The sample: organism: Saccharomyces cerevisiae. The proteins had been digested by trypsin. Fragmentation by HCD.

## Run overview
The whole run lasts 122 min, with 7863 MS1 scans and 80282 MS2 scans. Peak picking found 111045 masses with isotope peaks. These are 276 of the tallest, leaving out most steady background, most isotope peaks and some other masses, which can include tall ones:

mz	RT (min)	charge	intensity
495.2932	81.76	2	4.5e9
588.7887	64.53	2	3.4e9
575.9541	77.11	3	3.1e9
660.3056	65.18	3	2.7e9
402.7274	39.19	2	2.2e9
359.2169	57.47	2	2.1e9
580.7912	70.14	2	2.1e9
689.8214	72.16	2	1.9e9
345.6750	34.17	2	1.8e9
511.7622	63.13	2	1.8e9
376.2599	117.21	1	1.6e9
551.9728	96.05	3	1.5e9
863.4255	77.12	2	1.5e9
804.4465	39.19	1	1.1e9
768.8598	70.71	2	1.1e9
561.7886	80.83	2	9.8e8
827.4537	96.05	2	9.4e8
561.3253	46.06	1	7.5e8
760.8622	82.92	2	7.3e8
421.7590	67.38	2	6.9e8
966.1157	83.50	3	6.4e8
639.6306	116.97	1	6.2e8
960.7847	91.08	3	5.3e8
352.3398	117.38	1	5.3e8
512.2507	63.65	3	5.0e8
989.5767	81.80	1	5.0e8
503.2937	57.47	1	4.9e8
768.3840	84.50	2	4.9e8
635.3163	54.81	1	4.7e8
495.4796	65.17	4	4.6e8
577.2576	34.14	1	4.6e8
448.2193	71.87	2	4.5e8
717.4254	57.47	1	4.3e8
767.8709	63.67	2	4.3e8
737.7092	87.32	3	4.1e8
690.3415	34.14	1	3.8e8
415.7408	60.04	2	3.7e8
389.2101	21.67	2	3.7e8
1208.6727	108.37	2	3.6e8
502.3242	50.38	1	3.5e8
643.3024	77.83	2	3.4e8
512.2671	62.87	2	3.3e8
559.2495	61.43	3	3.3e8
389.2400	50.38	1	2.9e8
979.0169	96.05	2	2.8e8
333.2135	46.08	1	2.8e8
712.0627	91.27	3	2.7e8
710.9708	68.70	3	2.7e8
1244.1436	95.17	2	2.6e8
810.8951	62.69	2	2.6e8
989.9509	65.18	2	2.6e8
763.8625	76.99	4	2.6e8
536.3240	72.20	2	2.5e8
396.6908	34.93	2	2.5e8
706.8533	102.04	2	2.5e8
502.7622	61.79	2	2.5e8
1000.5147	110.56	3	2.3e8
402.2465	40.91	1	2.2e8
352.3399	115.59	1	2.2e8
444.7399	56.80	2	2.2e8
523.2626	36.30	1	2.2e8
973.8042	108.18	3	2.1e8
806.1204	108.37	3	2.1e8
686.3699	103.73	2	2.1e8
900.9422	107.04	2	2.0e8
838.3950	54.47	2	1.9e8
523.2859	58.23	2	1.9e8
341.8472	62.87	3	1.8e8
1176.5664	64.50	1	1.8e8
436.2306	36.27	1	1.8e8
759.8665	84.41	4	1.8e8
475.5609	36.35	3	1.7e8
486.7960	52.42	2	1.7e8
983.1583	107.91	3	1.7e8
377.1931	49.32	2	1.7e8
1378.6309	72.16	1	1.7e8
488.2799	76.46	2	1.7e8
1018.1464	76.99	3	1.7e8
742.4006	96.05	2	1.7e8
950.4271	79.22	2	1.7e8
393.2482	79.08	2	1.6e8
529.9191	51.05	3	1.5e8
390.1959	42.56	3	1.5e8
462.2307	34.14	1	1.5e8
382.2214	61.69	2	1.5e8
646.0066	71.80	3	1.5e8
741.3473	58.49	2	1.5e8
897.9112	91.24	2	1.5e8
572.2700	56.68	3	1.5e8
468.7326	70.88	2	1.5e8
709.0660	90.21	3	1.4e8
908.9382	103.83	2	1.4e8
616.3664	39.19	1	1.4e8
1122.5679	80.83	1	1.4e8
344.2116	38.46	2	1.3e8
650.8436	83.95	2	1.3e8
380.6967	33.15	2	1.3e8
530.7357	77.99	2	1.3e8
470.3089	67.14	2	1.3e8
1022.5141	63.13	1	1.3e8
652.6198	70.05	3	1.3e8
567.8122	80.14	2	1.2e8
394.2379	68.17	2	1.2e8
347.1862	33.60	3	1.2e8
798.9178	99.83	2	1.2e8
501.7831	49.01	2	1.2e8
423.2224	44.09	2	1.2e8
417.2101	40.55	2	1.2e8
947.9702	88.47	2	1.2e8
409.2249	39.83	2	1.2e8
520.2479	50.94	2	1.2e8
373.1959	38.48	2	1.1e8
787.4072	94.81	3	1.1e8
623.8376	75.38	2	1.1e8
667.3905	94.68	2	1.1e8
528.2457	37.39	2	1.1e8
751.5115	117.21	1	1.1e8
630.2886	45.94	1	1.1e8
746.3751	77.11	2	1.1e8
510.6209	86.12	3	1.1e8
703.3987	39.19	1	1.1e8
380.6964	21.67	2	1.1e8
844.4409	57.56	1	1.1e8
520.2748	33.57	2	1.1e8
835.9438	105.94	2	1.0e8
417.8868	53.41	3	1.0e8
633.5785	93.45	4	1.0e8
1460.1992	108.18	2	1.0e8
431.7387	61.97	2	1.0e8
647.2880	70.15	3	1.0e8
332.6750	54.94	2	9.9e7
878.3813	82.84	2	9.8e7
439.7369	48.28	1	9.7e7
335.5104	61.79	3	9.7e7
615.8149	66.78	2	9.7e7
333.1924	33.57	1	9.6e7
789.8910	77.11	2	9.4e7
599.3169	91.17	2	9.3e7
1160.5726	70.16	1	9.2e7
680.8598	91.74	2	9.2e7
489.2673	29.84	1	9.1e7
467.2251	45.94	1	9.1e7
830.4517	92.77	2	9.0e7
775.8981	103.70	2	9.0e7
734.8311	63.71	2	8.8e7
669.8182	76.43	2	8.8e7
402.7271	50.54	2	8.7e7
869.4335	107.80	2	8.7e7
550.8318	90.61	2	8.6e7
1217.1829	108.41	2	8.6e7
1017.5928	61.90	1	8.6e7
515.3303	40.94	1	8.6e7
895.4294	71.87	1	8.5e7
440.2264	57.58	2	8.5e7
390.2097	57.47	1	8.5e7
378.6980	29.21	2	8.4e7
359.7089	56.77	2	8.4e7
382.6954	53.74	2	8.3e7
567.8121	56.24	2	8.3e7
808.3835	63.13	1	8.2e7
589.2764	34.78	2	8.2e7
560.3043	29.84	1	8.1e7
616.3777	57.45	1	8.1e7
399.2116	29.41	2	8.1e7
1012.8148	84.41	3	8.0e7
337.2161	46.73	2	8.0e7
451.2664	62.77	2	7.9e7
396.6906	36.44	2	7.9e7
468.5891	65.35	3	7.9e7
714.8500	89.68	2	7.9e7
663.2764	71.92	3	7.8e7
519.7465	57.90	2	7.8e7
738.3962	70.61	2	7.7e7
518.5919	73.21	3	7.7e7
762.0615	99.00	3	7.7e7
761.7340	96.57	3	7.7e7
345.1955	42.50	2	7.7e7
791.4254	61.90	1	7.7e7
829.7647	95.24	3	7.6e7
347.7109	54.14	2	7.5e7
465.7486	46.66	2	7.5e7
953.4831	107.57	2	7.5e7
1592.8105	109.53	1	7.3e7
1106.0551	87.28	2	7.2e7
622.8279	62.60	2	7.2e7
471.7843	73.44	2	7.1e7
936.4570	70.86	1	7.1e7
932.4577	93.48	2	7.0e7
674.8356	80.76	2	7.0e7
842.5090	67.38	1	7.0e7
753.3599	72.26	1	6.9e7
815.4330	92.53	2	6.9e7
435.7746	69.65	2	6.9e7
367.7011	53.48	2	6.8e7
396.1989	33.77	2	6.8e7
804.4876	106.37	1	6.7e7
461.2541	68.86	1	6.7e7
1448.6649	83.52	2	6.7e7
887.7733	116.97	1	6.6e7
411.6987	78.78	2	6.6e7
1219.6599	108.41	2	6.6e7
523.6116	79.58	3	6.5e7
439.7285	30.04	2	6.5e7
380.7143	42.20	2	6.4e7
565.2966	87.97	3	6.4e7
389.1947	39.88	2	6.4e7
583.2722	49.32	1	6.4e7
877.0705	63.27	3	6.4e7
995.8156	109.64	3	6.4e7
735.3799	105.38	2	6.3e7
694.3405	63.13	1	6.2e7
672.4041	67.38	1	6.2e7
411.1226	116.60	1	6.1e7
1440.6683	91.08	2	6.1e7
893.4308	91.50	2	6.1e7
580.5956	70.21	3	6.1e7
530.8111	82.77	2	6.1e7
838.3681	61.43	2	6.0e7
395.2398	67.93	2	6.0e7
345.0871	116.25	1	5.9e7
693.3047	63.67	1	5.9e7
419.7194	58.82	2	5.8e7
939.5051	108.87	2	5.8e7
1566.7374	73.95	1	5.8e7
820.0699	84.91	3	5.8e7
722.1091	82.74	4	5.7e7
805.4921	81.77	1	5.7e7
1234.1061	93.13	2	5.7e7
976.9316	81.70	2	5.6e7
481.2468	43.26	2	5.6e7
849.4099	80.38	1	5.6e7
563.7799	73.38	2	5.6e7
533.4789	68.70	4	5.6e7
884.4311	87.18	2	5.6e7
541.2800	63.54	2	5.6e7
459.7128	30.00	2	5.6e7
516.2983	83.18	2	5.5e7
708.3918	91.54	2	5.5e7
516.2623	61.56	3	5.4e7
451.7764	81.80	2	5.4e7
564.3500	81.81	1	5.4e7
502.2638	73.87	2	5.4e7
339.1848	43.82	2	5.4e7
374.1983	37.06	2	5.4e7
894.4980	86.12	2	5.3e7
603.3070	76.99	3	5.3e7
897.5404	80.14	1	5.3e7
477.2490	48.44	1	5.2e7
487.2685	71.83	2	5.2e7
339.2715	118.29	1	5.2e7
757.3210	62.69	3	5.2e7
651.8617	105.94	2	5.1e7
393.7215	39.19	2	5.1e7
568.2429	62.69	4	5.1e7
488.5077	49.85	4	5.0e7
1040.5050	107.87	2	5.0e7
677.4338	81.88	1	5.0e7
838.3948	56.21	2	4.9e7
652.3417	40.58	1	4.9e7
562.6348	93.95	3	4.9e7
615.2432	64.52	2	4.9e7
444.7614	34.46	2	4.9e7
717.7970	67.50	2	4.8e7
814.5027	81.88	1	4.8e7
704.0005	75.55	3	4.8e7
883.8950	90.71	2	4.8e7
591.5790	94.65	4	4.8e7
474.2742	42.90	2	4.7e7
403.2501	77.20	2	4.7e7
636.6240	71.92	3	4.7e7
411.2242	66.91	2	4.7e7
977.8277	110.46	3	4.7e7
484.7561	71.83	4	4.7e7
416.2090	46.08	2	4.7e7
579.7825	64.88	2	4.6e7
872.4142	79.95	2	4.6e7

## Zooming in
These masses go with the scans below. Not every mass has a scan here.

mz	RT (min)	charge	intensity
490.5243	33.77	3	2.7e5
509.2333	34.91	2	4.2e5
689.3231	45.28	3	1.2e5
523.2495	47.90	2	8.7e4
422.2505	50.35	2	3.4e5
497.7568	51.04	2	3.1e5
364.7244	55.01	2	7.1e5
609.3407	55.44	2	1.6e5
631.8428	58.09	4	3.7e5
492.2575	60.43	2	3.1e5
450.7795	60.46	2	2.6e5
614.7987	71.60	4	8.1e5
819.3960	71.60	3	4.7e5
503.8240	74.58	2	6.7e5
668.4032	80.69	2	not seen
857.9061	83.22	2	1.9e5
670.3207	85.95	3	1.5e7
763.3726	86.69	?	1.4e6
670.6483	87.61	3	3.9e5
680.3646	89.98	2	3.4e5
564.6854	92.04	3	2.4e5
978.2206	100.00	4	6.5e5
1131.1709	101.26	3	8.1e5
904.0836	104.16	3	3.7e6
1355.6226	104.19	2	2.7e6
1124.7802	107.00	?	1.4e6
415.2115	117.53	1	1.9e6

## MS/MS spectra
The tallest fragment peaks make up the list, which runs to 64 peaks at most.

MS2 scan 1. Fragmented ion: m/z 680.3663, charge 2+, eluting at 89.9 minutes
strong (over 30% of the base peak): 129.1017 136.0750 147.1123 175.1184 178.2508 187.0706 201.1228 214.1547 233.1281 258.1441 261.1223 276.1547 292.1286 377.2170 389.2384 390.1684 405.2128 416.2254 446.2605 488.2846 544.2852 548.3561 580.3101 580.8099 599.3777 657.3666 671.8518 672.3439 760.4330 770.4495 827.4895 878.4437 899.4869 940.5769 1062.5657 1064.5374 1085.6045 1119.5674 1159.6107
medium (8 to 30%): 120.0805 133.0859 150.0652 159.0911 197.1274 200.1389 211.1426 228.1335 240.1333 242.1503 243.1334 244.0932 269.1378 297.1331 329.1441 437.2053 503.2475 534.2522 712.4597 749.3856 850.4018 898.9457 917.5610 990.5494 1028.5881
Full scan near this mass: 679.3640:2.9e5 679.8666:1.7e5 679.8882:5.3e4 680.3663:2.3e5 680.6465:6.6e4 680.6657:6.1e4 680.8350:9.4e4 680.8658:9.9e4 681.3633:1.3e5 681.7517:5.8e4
Candidate sequences:
  LSPYEILQSPGR, probability 0.99
Identified fragments:
175.12,y1
416.23,y4
544.29,y5
657.37,y6
770.45,y7
899.49,y8
1062.57,y9
1159.61,y10
580.31,y10^2+
201.12,b2
377.22,y7-NH3^2+
671.85,precursor-NH3^2+
390.17,int PYE
503.25,int PYEI
136.08,Y immonium
580.81,y10^2+ isotope

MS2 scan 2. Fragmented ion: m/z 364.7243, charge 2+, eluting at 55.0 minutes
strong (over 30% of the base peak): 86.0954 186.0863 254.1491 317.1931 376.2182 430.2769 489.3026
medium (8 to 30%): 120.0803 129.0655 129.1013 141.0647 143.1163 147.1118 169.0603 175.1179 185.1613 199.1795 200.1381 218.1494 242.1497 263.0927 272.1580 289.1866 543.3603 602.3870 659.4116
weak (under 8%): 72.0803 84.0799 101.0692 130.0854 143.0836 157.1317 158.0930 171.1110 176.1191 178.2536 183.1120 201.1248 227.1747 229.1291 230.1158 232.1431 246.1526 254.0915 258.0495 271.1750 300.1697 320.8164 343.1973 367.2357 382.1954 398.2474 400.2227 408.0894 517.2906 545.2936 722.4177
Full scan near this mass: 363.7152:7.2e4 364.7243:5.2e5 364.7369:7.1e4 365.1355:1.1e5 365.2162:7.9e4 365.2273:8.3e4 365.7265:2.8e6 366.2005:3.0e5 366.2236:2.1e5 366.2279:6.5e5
Candidate sequences:
  ANIIAAR, probability 0.85
Identified fragments:
175.12,y1
246.15,y2
317.19,y3
430.28,y4
543.36,y5
186.09,b2
229.13,y2-NH3
300.17,y3-NH3
169.06,b2-NH3
158.09,a2
271.18,a3
86.10,L/I immonium
176.12,y1 isotope

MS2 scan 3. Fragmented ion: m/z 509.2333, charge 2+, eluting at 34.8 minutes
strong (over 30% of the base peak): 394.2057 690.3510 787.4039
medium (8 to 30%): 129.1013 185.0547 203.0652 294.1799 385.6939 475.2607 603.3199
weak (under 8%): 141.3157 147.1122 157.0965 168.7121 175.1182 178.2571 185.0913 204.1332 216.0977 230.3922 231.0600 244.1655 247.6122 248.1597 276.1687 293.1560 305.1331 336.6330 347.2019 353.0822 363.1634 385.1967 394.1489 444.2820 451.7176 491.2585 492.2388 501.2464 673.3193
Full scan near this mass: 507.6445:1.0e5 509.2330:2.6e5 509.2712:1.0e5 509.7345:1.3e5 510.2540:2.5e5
Candidate sequences:
  DDPSQQATR, probability 0.99
Identified fragments:
175.12,y1
276.17,y2
347.20,y3
475.26,y4
603.32,y5
690.35,y6
787.40,y7
394.21,y7^2+
451.72,y8^2+
231.06,b2
293.16,y5-H2O^2+
673.32,y6-NH3
385.20,y7-H2O^2+
385.69,y7-NH3^2+
203.07,a2
157.10,int PS-CO
185.09,int PS
216.10,int SQ

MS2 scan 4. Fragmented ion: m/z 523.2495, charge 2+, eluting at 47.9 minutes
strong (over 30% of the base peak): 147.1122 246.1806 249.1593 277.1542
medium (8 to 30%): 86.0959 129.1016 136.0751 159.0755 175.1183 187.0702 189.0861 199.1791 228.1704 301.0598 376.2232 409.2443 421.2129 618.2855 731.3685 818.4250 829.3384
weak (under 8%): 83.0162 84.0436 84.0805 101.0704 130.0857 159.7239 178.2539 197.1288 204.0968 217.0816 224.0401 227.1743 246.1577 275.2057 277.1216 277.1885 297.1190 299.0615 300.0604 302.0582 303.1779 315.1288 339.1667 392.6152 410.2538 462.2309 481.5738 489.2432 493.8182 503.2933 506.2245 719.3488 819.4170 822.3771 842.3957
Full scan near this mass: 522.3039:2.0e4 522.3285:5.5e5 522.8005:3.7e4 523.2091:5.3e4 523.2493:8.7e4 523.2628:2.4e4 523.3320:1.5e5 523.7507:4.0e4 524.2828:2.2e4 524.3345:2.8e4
Candidate sequences:
  DAQIENEAR, probability 0.99
Identified fragments:
175.12,y1
246.16,y2
489.24,y4
618.29,y5
731.37,y6
187.07,b2
315.13,b3
842.40,y7-NH3
421.21,y7-H2O^2+
297.12,b3-H2O
159.08,a2
84.04,E-H2O immonium
86.10,L/I immonium
101.07,Q immonium

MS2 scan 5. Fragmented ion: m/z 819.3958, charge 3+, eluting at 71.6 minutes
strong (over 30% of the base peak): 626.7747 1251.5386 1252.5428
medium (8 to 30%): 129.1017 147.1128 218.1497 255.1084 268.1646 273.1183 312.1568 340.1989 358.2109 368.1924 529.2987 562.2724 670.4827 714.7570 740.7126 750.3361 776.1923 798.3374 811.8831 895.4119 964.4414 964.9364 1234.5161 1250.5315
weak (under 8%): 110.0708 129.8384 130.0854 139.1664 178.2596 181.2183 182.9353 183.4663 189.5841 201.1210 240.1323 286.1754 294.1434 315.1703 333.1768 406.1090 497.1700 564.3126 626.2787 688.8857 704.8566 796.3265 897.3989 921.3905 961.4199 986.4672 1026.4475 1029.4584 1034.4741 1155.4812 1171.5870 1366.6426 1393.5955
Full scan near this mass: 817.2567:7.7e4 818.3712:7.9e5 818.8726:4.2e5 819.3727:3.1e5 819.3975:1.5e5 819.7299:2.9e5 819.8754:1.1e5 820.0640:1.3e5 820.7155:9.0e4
Candidate sequences:
  ATLIHEDDFYKHDNEVPVDAK, probability 0.90
Identified fragments:
147.11,y1
218.15,y2
333.18,y3
529.30,y5
986.47,y9
562.27,y10^2+
1029.46,y17^2+
286.18,b3
895.41,b8
964.44,b16^2+
129.10,y1-H2O
130.09,y1-NH3
201.12,y2-NH3
315.17,y3-H2O
268.16,b3-H2O
312.16,int PVD
110.07,H immonium
964.94,b16^2+ isotope

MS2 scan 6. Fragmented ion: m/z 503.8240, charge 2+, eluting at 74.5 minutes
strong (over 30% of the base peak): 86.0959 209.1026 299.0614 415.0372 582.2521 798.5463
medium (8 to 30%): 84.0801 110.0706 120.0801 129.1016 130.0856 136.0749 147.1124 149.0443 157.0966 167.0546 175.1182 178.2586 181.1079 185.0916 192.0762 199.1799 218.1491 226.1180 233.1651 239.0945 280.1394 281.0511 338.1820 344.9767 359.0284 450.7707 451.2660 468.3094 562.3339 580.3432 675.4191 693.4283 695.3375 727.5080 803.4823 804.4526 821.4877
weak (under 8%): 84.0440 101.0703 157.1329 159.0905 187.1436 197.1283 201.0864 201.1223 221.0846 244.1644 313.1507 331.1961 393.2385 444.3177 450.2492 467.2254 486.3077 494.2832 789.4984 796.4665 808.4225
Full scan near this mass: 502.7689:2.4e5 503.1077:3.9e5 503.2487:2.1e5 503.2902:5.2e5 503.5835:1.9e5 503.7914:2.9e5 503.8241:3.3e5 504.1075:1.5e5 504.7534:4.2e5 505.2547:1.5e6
Candidate sequences:
  AHAGLIILAK, probability 0.99
Identified fragments:
147.11,y1
218.15,y2
444.32,y4
727.51,y7
798.55,y8
468.31,y9^2+
209.10,b2
280.14,b3
450.25,b5
789.50,b8
129.10,y1-H2O
130.09,y1-NH3
201.12,y2-NH3
181.11,a2
84.08,K-NH3 immonium
86.10,L/I immonium
110.07,H immonium

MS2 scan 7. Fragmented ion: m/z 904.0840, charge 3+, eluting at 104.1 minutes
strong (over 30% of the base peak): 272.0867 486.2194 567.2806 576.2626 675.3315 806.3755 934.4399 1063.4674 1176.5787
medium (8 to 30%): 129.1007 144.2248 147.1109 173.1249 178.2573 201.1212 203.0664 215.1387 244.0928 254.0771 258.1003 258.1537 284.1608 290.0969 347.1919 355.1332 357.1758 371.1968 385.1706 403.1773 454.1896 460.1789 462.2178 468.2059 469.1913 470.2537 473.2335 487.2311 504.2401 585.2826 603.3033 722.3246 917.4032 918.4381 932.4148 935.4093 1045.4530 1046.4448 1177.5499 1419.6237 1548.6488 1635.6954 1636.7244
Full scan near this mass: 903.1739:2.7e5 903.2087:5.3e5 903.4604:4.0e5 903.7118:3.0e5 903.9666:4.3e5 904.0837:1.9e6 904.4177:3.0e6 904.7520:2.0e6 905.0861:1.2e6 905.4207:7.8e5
Candidate sequences:
  DSSITVAGSSGLSENEIEQMVNDAEK, probability 0.99
Identified fragments:
147.11,y1
347.19,y3
462.22,y4
576.26,y5
675.33,y6
806.38,y7
934.44,y8
1063.47,y9
1176.58,y10
1419.62,y12
1635.70,y14
203.07,b2
290.10,b3
403.18,b4
603.30,b6
129.10,y1-H2O
917.40,y8-NH3
1045.45,y9-H2O
1046.44,y9-NH3
272.09,b3-H2O
385.17,b4-H2O
486.22,b5-H2O
585.28,b6-H2O
201.12,int SI
215.14,int IT
244.09,int EN
357.18,int NEI

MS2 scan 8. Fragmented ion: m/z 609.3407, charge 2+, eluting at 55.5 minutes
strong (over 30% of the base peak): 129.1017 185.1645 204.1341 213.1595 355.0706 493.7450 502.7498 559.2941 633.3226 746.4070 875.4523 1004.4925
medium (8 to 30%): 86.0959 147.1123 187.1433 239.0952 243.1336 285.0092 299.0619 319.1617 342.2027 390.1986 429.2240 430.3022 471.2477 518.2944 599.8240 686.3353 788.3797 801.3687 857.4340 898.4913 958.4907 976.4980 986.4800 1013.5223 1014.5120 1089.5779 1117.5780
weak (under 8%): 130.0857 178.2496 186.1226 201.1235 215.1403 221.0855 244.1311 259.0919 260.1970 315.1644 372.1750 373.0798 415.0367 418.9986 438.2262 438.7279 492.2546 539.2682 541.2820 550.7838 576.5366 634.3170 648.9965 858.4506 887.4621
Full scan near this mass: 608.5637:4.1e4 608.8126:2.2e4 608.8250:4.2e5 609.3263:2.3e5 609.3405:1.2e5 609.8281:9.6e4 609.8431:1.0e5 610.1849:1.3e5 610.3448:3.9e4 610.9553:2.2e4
Candidate sequences:
  KLSTNEDVAIK, probability 0.90
Identified fragments:
147.11,y1
260.20,y2
430.30,y4
976.50,y9
1089.58,y10
788.38,b7
958.49,b9
129.10,y1-H2O
130.09,y1-NH3
86.10,L/I immonium

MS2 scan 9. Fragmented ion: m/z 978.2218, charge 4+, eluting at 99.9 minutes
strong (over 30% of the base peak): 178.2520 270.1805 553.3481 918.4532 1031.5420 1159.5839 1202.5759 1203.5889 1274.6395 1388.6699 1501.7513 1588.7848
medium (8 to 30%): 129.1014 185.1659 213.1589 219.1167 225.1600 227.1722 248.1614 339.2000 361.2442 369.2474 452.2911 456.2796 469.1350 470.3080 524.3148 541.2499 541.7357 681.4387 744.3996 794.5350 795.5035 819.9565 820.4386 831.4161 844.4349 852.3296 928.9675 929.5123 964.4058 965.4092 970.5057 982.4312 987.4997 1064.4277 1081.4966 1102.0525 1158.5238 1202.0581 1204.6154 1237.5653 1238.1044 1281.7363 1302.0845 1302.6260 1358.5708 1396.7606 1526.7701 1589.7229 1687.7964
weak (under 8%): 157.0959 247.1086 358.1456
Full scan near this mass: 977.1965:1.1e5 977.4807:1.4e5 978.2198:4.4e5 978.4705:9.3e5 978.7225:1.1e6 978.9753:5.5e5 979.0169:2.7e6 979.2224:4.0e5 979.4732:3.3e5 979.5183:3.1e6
Candidate sequences:
  M[Oxidation]VYNEESIVLLEASNDDDAFLEDKDEDIKPIAPR, probability 0.90
Identified fragments:
553.35,y5
681.44,y6
794.54,y7
1281.74,y11
1396.76,y12
1202.06,y21^2+
1237.57,y22^2+
1302.08,y23^2+
247.11,b2
982.43,b8
1081.50,b9
964.41,b8-H2O
965.41,b8-NH3
219.12,a2
Another precursor seems to contribute: GVLVSLNDQISSGYYITK, 2+, precursor 979.02. Ions: b2 157.10, y2 248.16, b3 270.18, y3 361.24, y6 744.40, y9 1031.54, y11 1274.64, y12 1388.67, y13 1501.75, y14 1588.78

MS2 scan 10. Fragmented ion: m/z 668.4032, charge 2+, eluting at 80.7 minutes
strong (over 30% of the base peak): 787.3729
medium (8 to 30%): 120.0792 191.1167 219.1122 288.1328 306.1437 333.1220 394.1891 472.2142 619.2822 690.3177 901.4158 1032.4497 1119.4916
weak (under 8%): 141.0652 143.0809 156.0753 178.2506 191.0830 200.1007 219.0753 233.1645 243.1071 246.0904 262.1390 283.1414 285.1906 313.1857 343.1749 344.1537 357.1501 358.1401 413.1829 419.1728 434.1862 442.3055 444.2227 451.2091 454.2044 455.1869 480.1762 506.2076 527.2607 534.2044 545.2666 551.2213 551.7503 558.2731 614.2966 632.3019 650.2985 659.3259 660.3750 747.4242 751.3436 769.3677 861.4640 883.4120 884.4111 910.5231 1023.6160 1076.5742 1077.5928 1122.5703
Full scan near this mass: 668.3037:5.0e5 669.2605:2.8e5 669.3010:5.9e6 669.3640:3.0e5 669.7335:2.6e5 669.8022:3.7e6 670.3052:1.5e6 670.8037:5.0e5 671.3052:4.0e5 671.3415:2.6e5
Candidate sequences:
  AAGLIGDAPKPVVK, probability 0.45
Identified fragments:
442.31,y4
910.52,y9
1023.62,y10
143.08,b2
200.10,b3
313.19,b4
285.19,a4

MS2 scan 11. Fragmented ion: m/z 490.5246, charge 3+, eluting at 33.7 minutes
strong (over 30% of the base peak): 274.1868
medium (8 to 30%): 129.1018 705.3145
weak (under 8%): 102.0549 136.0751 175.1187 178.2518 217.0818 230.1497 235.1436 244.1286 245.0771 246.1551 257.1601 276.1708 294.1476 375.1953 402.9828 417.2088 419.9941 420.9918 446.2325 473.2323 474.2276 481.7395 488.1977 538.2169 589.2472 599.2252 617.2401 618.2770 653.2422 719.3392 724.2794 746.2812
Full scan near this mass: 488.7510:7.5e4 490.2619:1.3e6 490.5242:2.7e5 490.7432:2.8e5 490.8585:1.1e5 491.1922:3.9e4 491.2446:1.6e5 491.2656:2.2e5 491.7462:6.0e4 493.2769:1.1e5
Candidate sequences:
  KDEDEEADEDM[Oxidation]K, probability 0.90
Identified fragments:
294.15,y2
538.22,y4
653.24,y5
724.28,y6
244.13,b2
488.20,b4
617.24,b5
746.28,b6
129.10,y1-H2O
230.15,y2-CH4SO
599.23,b5-H2O
589.25,a5
102.05,E immonium

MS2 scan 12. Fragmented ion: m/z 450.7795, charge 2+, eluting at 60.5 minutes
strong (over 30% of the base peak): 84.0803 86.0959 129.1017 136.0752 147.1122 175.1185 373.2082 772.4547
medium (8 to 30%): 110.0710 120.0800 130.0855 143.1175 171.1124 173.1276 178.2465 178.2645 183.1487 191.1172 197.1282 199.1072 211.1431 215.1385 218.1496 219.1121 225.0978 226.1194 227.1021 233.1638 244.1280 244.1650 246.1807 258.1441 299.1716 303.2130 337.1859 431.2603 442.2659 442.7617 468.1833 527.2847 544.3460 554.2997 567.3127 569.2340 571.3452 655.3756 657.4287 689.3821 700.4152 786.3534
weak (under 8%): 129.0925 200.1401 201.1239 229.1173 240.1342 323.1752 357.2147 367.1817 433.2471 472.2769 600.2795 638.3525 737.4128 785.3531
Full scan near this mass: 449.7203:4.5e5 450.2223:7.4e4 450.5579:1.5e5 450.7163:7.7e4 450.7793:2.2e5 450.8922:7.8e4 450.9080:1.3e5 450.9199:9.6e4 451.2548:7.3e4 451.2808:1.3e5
Candidate sequences:
  KDILNAVK, probability 0.99
Identified fragments:
147.11,y1
246.18,y2
431.26,y4
544.35,y5
657.43,y6
772.45,y7
244.13,b2
357.21,b3
655.38,b6
129.10,y1-H2O
130.09,y1-NH3
226.12,b2-H2O
227.10,b2-NH3
567.31,b5-NH3
638.35,b6-NH3
737.41,b7-NH3
442.27,precursor-NH3^2+
299.17,int LNA
84.08,K-NH3 immonium
86.10,L/I immonium

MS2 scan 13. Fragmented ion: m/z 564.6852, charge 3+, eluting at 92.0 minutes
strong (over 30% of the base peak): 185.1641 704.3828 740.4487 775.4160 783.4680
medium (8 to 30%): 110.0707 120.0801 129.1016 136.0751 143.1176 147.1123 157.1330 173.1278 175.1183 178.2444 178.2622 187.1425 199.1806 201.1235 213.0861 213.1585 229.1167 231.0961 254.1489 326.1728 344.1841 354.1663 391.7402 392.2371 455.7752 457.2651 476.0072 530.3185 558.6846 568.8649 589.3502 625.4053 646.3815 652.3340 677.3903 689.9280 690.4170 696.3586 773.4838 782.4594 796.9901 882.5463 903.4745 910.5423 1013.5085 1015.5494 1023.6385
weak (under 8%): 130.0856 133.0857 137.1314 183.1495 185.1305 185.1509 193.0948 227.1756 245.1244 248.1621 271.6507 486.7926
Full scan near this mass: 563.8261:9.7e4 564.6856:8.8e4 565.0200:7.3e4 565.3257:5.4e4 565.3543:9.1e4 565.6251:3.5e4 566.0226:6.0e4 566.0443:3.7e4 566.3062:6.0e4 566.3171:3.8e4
Candidate sequences:
  VLTELLLHNAISLKK, probability 0.99
Identified fragments:
147.11,y1
773.48,y7
910.54,y8
455.78,y8^2+
1023.64,y9
568.86,y10^2+
625.41,y11^2+
689.93,y12^2+
740.45,y13^2+
796.99,y14^2+
213.16,b2
129.10,y1-H2O
130.09,y1-NH3
185.16,a2
558.68,precursor-H2O^3+
326.17,int LTE-H2O
344.18,int LTE
457.27,int LTEL
110.07,H immonium

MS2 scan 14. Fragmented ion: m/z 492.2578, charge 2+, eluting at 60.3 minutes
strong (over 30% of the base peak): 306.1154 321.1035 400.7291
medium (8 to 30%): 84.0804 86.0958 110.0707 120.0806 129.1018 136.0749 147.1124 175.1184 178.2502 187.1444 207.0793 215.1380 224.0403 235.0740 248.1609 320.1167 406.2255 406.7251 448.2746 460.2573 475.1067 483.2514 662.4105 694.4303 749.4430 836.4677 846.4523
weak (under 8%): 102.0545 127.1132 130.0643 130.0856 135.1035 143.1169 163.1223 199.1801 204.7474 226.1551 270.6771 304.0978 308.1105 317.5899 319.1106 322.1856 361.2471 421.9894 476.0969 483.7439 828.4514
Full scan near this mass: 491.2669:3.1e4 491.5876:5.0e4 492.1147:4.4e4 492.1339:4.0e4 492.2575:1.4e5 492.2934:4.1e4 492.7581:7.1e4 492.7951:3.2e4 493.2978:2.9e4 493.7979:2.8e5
Candidate sequences:
  M[Oxidation]SSTLSLTK, probability 0.99
Identified fragments:
147.11,y1
248.16,y2
361.25,y3
448.27,y4
662.41,y6
749.44,y7
836.47,y8
235.07,b2
129.10,y1-H2O
130.09,y1-NH3
304.10,b3-H2O
207.08,a2
460.26,precursor-CH4SO^2+
483.25,precursor-H2O^2+
483.74,precursor-NH3^2+
84.08,K-NH3 immonium
86.10,L/I immonium

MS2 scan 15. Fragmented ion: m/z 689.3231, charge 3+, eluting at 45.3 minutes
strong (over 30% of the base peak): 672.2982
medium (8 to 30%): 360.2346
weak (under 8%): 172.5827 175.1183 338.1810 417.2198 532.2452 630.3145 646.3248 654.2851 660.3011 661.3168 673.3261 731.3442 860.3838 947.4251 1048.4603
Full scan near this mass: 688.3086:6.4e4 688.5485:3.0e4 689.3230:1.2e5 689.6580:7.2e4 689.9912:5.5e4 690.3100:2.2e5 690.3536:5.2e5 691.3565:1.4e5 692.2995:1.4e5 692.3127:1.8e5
Candidate sequences:
  LHTNPQPTETSEAQN[Deamidated]QNR, probability 0.80
  LHTNPQPTETSEAQNQN[Deamidated]R, probability 0.05
Identified fragments (first sequence):
175.12,y1
417.22,y3
532.25,y4
660.30,y5
731.34,y6
860.38,y7
947.43,y8
1048.46,y9

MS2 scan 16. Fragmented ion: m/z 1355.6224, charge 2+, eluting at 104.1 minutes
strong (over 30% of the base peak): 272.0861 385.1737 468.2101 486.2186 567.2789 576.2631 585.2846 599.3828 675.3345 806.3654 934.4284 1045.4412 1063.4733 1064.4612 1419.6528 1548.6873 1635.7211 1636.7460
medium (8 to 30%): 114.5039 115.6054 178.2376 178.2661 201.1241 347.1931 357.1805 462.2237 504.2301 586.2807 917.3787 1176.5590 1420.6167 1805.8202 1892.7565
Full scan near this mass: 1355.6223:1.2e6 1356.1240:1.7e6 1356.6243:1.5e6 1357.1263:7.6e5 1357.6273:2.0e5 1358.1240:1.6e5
Same neutral mass as scan 7, at another charge and at about the same time. Shared peaks include that scan's y5, y6, y7, y8, y9, y10, y12 and y14.
Candidate sequences:
  DSSITVAGSSGLSENEIEQMVNDAEK, probability 0.99
Identified fragments:
347.19,y3
462.22,y4
576.26,y5
675.33,y6
806.37,y7
934.43,y8
1063.47,y9
1176.56,y10
1419.65,y12
1548.69,y13
1635.72,y14
1805.82,y16
504.23,b5
272.09,b3-H2O
385.17,b4-H2O
486.22,b5-H2O
585.28,b6-H2O
201.12,int SI
357.18,int NEI

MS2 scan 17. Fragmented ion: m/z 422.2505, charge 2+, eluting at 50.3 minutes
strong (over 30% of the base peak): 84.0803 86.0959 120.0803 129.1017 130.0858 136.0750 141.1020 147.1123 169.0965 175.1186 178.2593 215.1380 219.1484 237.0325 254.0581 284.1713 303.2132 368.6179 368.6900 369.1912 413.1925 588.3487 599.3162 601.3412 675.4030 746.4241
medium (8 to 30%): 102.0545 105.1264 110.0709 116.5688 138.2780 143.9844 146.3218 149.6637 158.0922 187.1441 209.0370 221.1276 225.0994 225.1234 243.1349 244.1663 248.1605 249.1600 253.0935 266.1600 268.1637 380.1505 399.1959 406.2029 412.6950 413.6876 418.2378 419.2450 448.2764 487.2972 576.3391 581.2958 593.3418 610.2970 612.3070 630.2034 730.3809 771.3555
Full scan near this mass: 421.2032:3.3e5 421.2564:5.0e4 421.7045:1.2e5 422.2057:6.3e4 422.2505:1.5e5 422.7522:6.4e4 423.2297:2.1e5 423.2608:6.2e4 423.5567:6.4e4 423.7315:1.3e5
Candidate sequences:
  PAVQSITK, probability 0.98
Identified fragments:
147.11,y1
248.16,y2
448.28,y4
576.34,y5
675.40,y6
169.10,b2
268.16,b3
129.10,y1-H2O
130.09,y1-NH3
141.10,a2
84.08,K-NH3 immonium
86.10,L/I immonium

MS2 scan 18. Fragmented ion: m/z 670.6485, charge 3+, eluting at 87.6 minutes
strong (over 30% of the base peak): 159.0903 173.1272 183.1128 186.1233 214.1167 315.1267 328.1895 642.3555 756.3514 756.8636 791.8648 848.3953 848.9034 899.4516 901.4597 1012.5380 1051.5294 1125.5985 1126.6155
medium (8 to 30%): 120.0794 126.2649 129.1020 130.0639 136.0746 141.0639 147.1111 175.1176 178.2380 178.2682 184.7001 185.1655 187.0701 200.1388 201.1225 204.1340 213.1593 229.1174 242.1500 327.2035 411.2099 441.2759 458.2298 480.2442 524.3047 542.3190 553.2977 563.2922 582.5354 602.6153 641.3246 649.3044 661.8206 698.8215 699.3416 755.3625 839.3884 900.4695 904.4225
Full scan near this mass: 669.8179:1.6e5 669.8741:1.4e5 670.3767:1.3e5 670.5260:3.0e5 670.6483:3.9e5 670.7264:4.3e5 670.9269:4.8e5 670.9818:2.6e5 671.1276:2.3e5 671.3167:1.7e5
Candidate sequences:
  ADQLAN[Deamidated]DTENSLKEFEGK, probability 0.65
  ADQLAN[Deamidated]DTENSIKEFEGK, probability 0.30
Identified fragments (first sequence):
147.11,y1
204.13,y2
480.24,y4
1051.53,y9
641.32,y11^2+
698.82,y12^2+
756.35,y13^2+
791.86,y14^2+
848.40,y15^2+
187.07,b2
315.13,b3
839.39,b15^2+
129.10,y1-H2O
186.12,y2-H2O
120.08,F immonium
848.90,y15^2+ isotope

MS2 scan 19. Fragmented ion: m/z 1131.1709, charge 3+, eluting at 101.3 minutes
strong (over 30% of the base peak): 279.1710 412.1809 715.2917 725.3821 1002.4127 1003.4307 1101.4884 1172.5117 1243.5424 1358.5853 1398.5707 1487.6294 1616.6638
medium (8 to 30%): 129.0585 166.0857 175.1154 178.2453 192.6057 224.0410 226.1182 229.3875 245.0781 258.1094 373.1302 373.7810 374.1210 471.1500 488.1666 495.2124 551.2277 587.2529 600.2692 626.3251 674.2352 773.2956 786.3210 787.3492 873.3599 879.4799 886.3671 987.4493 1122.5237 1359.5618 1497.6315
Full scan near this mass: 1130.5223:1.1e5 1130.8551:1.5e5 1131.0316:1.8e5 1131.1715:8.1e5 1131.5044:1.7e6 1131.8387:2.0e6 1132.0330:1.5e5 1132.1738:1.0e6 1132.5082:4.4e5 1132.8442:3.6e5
Candidate sequences:
  DRAEQDASEVAADEEPQGETLVADQEDDVIF, probability 0.90
Identified fragments:
166.09,y1
279.17,y2
600.27,b5
715.29,b6
873.36,b8
1002.41,b9
1101.49,b10
1172.51,b11
1243.54,b12
1358.59,b13
1487.63,b14
1616.66,b15
226.12,int PQ
245.08,int DE
258.11,int EQ
374.12,int DEE
412.18,int EPQG

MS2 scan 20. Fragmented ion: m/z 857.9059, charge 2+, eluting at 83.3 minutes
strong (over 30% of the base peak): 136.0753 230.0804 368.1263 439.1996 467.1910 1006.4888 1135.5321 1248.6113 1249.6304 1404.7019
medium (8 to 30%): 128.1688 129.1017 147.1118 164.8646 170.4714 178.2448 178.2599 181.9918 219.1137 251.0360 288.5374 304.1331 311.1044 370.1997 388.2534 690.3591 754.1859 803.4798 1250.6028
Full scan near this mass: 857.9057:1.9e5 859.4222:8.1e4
Candidate sequences:
  YM[Oxidation]GVIEGMQITEAEK, probability 0.99
Identified fragments:
147.11,y1
690.36,y6
1006.49,y9
1135.53,y10
1248.61,y11
1404.70,y13
311.10,b2
368.13,b3
467.19,b4
129.10,y1-H2O
439.20,a4
304.13,int M[Oxidation]GV
136.08,Y immonium

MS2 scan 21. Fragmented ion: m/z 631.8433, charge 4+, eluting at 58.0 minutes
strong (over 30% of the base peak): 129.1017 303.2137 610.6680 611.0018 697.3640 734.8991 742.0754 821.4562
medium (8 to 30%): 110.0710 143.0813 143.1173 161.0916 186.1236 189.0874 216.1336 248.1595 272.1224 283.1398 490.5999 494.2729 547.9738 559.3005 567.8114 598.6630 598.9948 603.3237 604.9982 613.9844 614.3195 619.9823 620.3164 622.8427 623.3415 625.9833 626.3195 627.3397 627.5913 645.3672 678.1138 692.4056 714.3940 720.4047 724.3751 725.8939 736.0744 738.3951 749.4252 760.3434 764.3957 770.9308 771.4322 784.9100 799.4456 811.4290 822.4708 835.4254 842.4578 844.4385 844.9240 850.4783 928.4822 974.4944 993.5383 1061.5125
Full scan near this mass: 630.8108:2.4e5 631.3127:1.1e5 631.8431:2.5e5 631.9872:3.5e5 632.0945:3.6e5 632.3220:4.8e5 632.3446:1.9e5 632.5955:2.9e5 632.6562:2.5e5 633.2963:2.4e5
Candidate sequences:
  DGKPAATTVSKPAEALHTGPPIHTK, probability 0.90
Identified fragments:
248.16,y2
692.41,y6
749.43,y7
850.48,y8
494.27,y9^2+
734.90,y14^2+
842.46,y16^2+
742.08,y22^3+
928.48,b10
129.10,y1-H2O
725.89,y14-H2O^2+
283.14,b3-H2O
724.38,b8-H2O
627.34,precursor-H2O^4+
627.59,precursor-NH3^4+
272.12,int AEA
110.07,H immonium

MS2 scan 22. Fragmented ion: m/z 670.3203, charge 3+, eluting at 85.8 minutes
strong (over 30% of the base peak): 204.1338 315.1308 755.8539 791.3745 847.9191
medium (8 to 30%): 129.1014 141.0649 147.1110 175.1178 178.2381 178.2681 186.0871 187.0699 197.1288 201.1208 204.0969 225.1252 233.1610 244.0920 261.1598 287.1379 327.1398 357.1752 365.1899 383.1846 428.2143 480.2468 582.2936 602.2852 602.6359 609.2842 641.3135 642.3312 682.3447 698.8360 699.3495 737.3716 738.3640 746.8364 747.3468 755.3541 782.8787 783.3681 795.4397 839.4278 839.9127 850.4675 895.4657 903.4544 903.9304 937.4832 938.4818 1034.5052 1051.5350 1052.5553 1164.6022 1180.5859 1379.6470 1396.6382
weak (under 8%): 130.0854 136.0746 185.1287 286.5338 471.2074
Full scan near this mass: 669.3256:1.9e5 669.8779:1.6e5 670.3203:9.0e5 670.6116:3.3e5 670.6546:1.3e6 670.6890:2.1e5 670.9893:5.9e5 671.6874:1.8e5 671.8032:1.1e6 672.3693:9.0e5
Candidate sequences:
  ADQLANDTENSLKEFEGK, probability 0.80
  ADQLANDTENSIKEFEGK, probability 0.20
Identified fragments (first sequence):
147.11,y1
204.13,y2
480.25,y4
609.28,y5
737.37,y6
850.47,y7
937.48,y8
1051.54,y9
1180.59,y10
641.31,y11^2+
1396.64,y12
698.84,y12^2+
755.85,y13^2+
791.37,y14^2+
847.92,y15^2+
187.07,b2
315.13,b3
428.21,b4
129.10,y1-H2O
130.09,y1-NH3
1034.51,y9-NH3
582.29,y10-NH3^2+
1379.65,y12-NH3
746.84,y13-H2O^2+
747.35,y13-NH3^2+
287.14,a3
185.13,int LA
186.09,int AN
244.09,int DQ
357.18,int DQL

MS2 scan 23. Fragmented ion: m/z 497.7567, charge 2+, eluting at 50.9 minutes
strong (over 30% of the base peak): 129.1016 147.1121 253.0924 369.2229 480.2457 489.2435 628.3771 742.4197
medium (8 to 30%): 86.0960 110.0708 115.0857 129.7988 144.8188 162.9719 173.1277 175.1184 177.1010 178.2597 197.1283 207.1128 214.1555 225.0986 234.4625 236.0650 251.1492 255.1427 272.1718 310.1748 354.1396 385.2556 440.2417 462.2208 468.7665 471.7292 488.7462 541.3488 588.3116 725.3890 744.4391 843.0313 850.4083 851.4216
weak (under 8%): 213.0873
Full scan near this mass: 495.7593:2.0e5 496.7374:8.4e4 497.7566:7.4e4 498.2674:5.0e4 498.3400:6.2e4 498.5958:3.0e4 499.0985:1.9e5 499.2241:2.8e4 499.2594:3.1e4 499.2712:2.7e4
Candidate sequences:
  DHNSGVLPR, probability 0.99
Identified fragments:
175.12,y1
272.17,y2
385.26,y3
541.35,y5
628.38,y6
742.42,y7
440.24,y8^2+
253.09,b2
255.14,y2-NH3
725.39,y7-NH3
225.10,a2
488.75,precursor-H2O^2+
489.24,precursor-NH3^2+
86.10,L/I immonium
110.07,H immonium

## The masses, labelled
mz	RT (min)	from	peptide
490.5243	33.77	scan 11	KDEDEEADEDM[Oxidation]K
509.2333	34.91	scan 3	DDPSQQATR
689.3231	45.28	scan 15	LHTNPQPTETSEAQN[Deamidated]QNR (site uncertain)
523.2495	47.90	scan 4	DAQIENEAR
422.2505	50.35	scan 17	PAVQSITK
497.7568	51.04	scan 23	DHNSGVLPR
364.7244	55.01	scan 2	ANIIAAR
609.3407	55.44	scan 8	KLSTNEDVAIK
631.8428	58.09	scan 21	DGKPAATTVSKPAEALHTGPPIHTK
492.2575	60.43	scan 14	M[Oxidation]SSTLSLTK
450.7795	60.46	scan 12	KDILNAVK
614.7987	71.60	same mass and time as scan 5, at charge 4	ATLIHEDDFYKHDNEVPVDAK
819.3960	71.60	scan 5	ATLIHEDDFYKHDNEVPVDAK
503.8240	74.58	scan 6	AHAGLIILAK
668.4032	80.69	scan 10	AAGLIGDAPKPVVK (only a guess)
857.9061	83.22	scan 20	YM[Oxidation]GVIEGMQITEAEK
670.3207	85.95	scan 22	ADQLANDTENSLKEFEGK (I or L uncertain)
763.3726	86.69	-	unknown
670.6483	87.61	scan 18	ADQLAN[Deamidated]DTENSLKEFEGK (I or L uncertain)
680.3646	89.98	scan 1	LSPYEILQSPGR
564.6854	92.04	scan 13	VLTELLLHNAISLKK
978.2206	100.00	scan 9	M[Oxidation]VYNEESIVLLEASNDDDAFLEDKDEDIKPIAPR
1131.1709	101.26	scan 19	DRAEQDASEVAADEEPQGETLVADQEDDVIF
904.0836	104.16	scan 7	DSSITVAGSSGLSENEIEQMVNDAEK
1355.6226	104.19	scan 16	DSSITVAGSSGLSENEIEQMVNDAEK
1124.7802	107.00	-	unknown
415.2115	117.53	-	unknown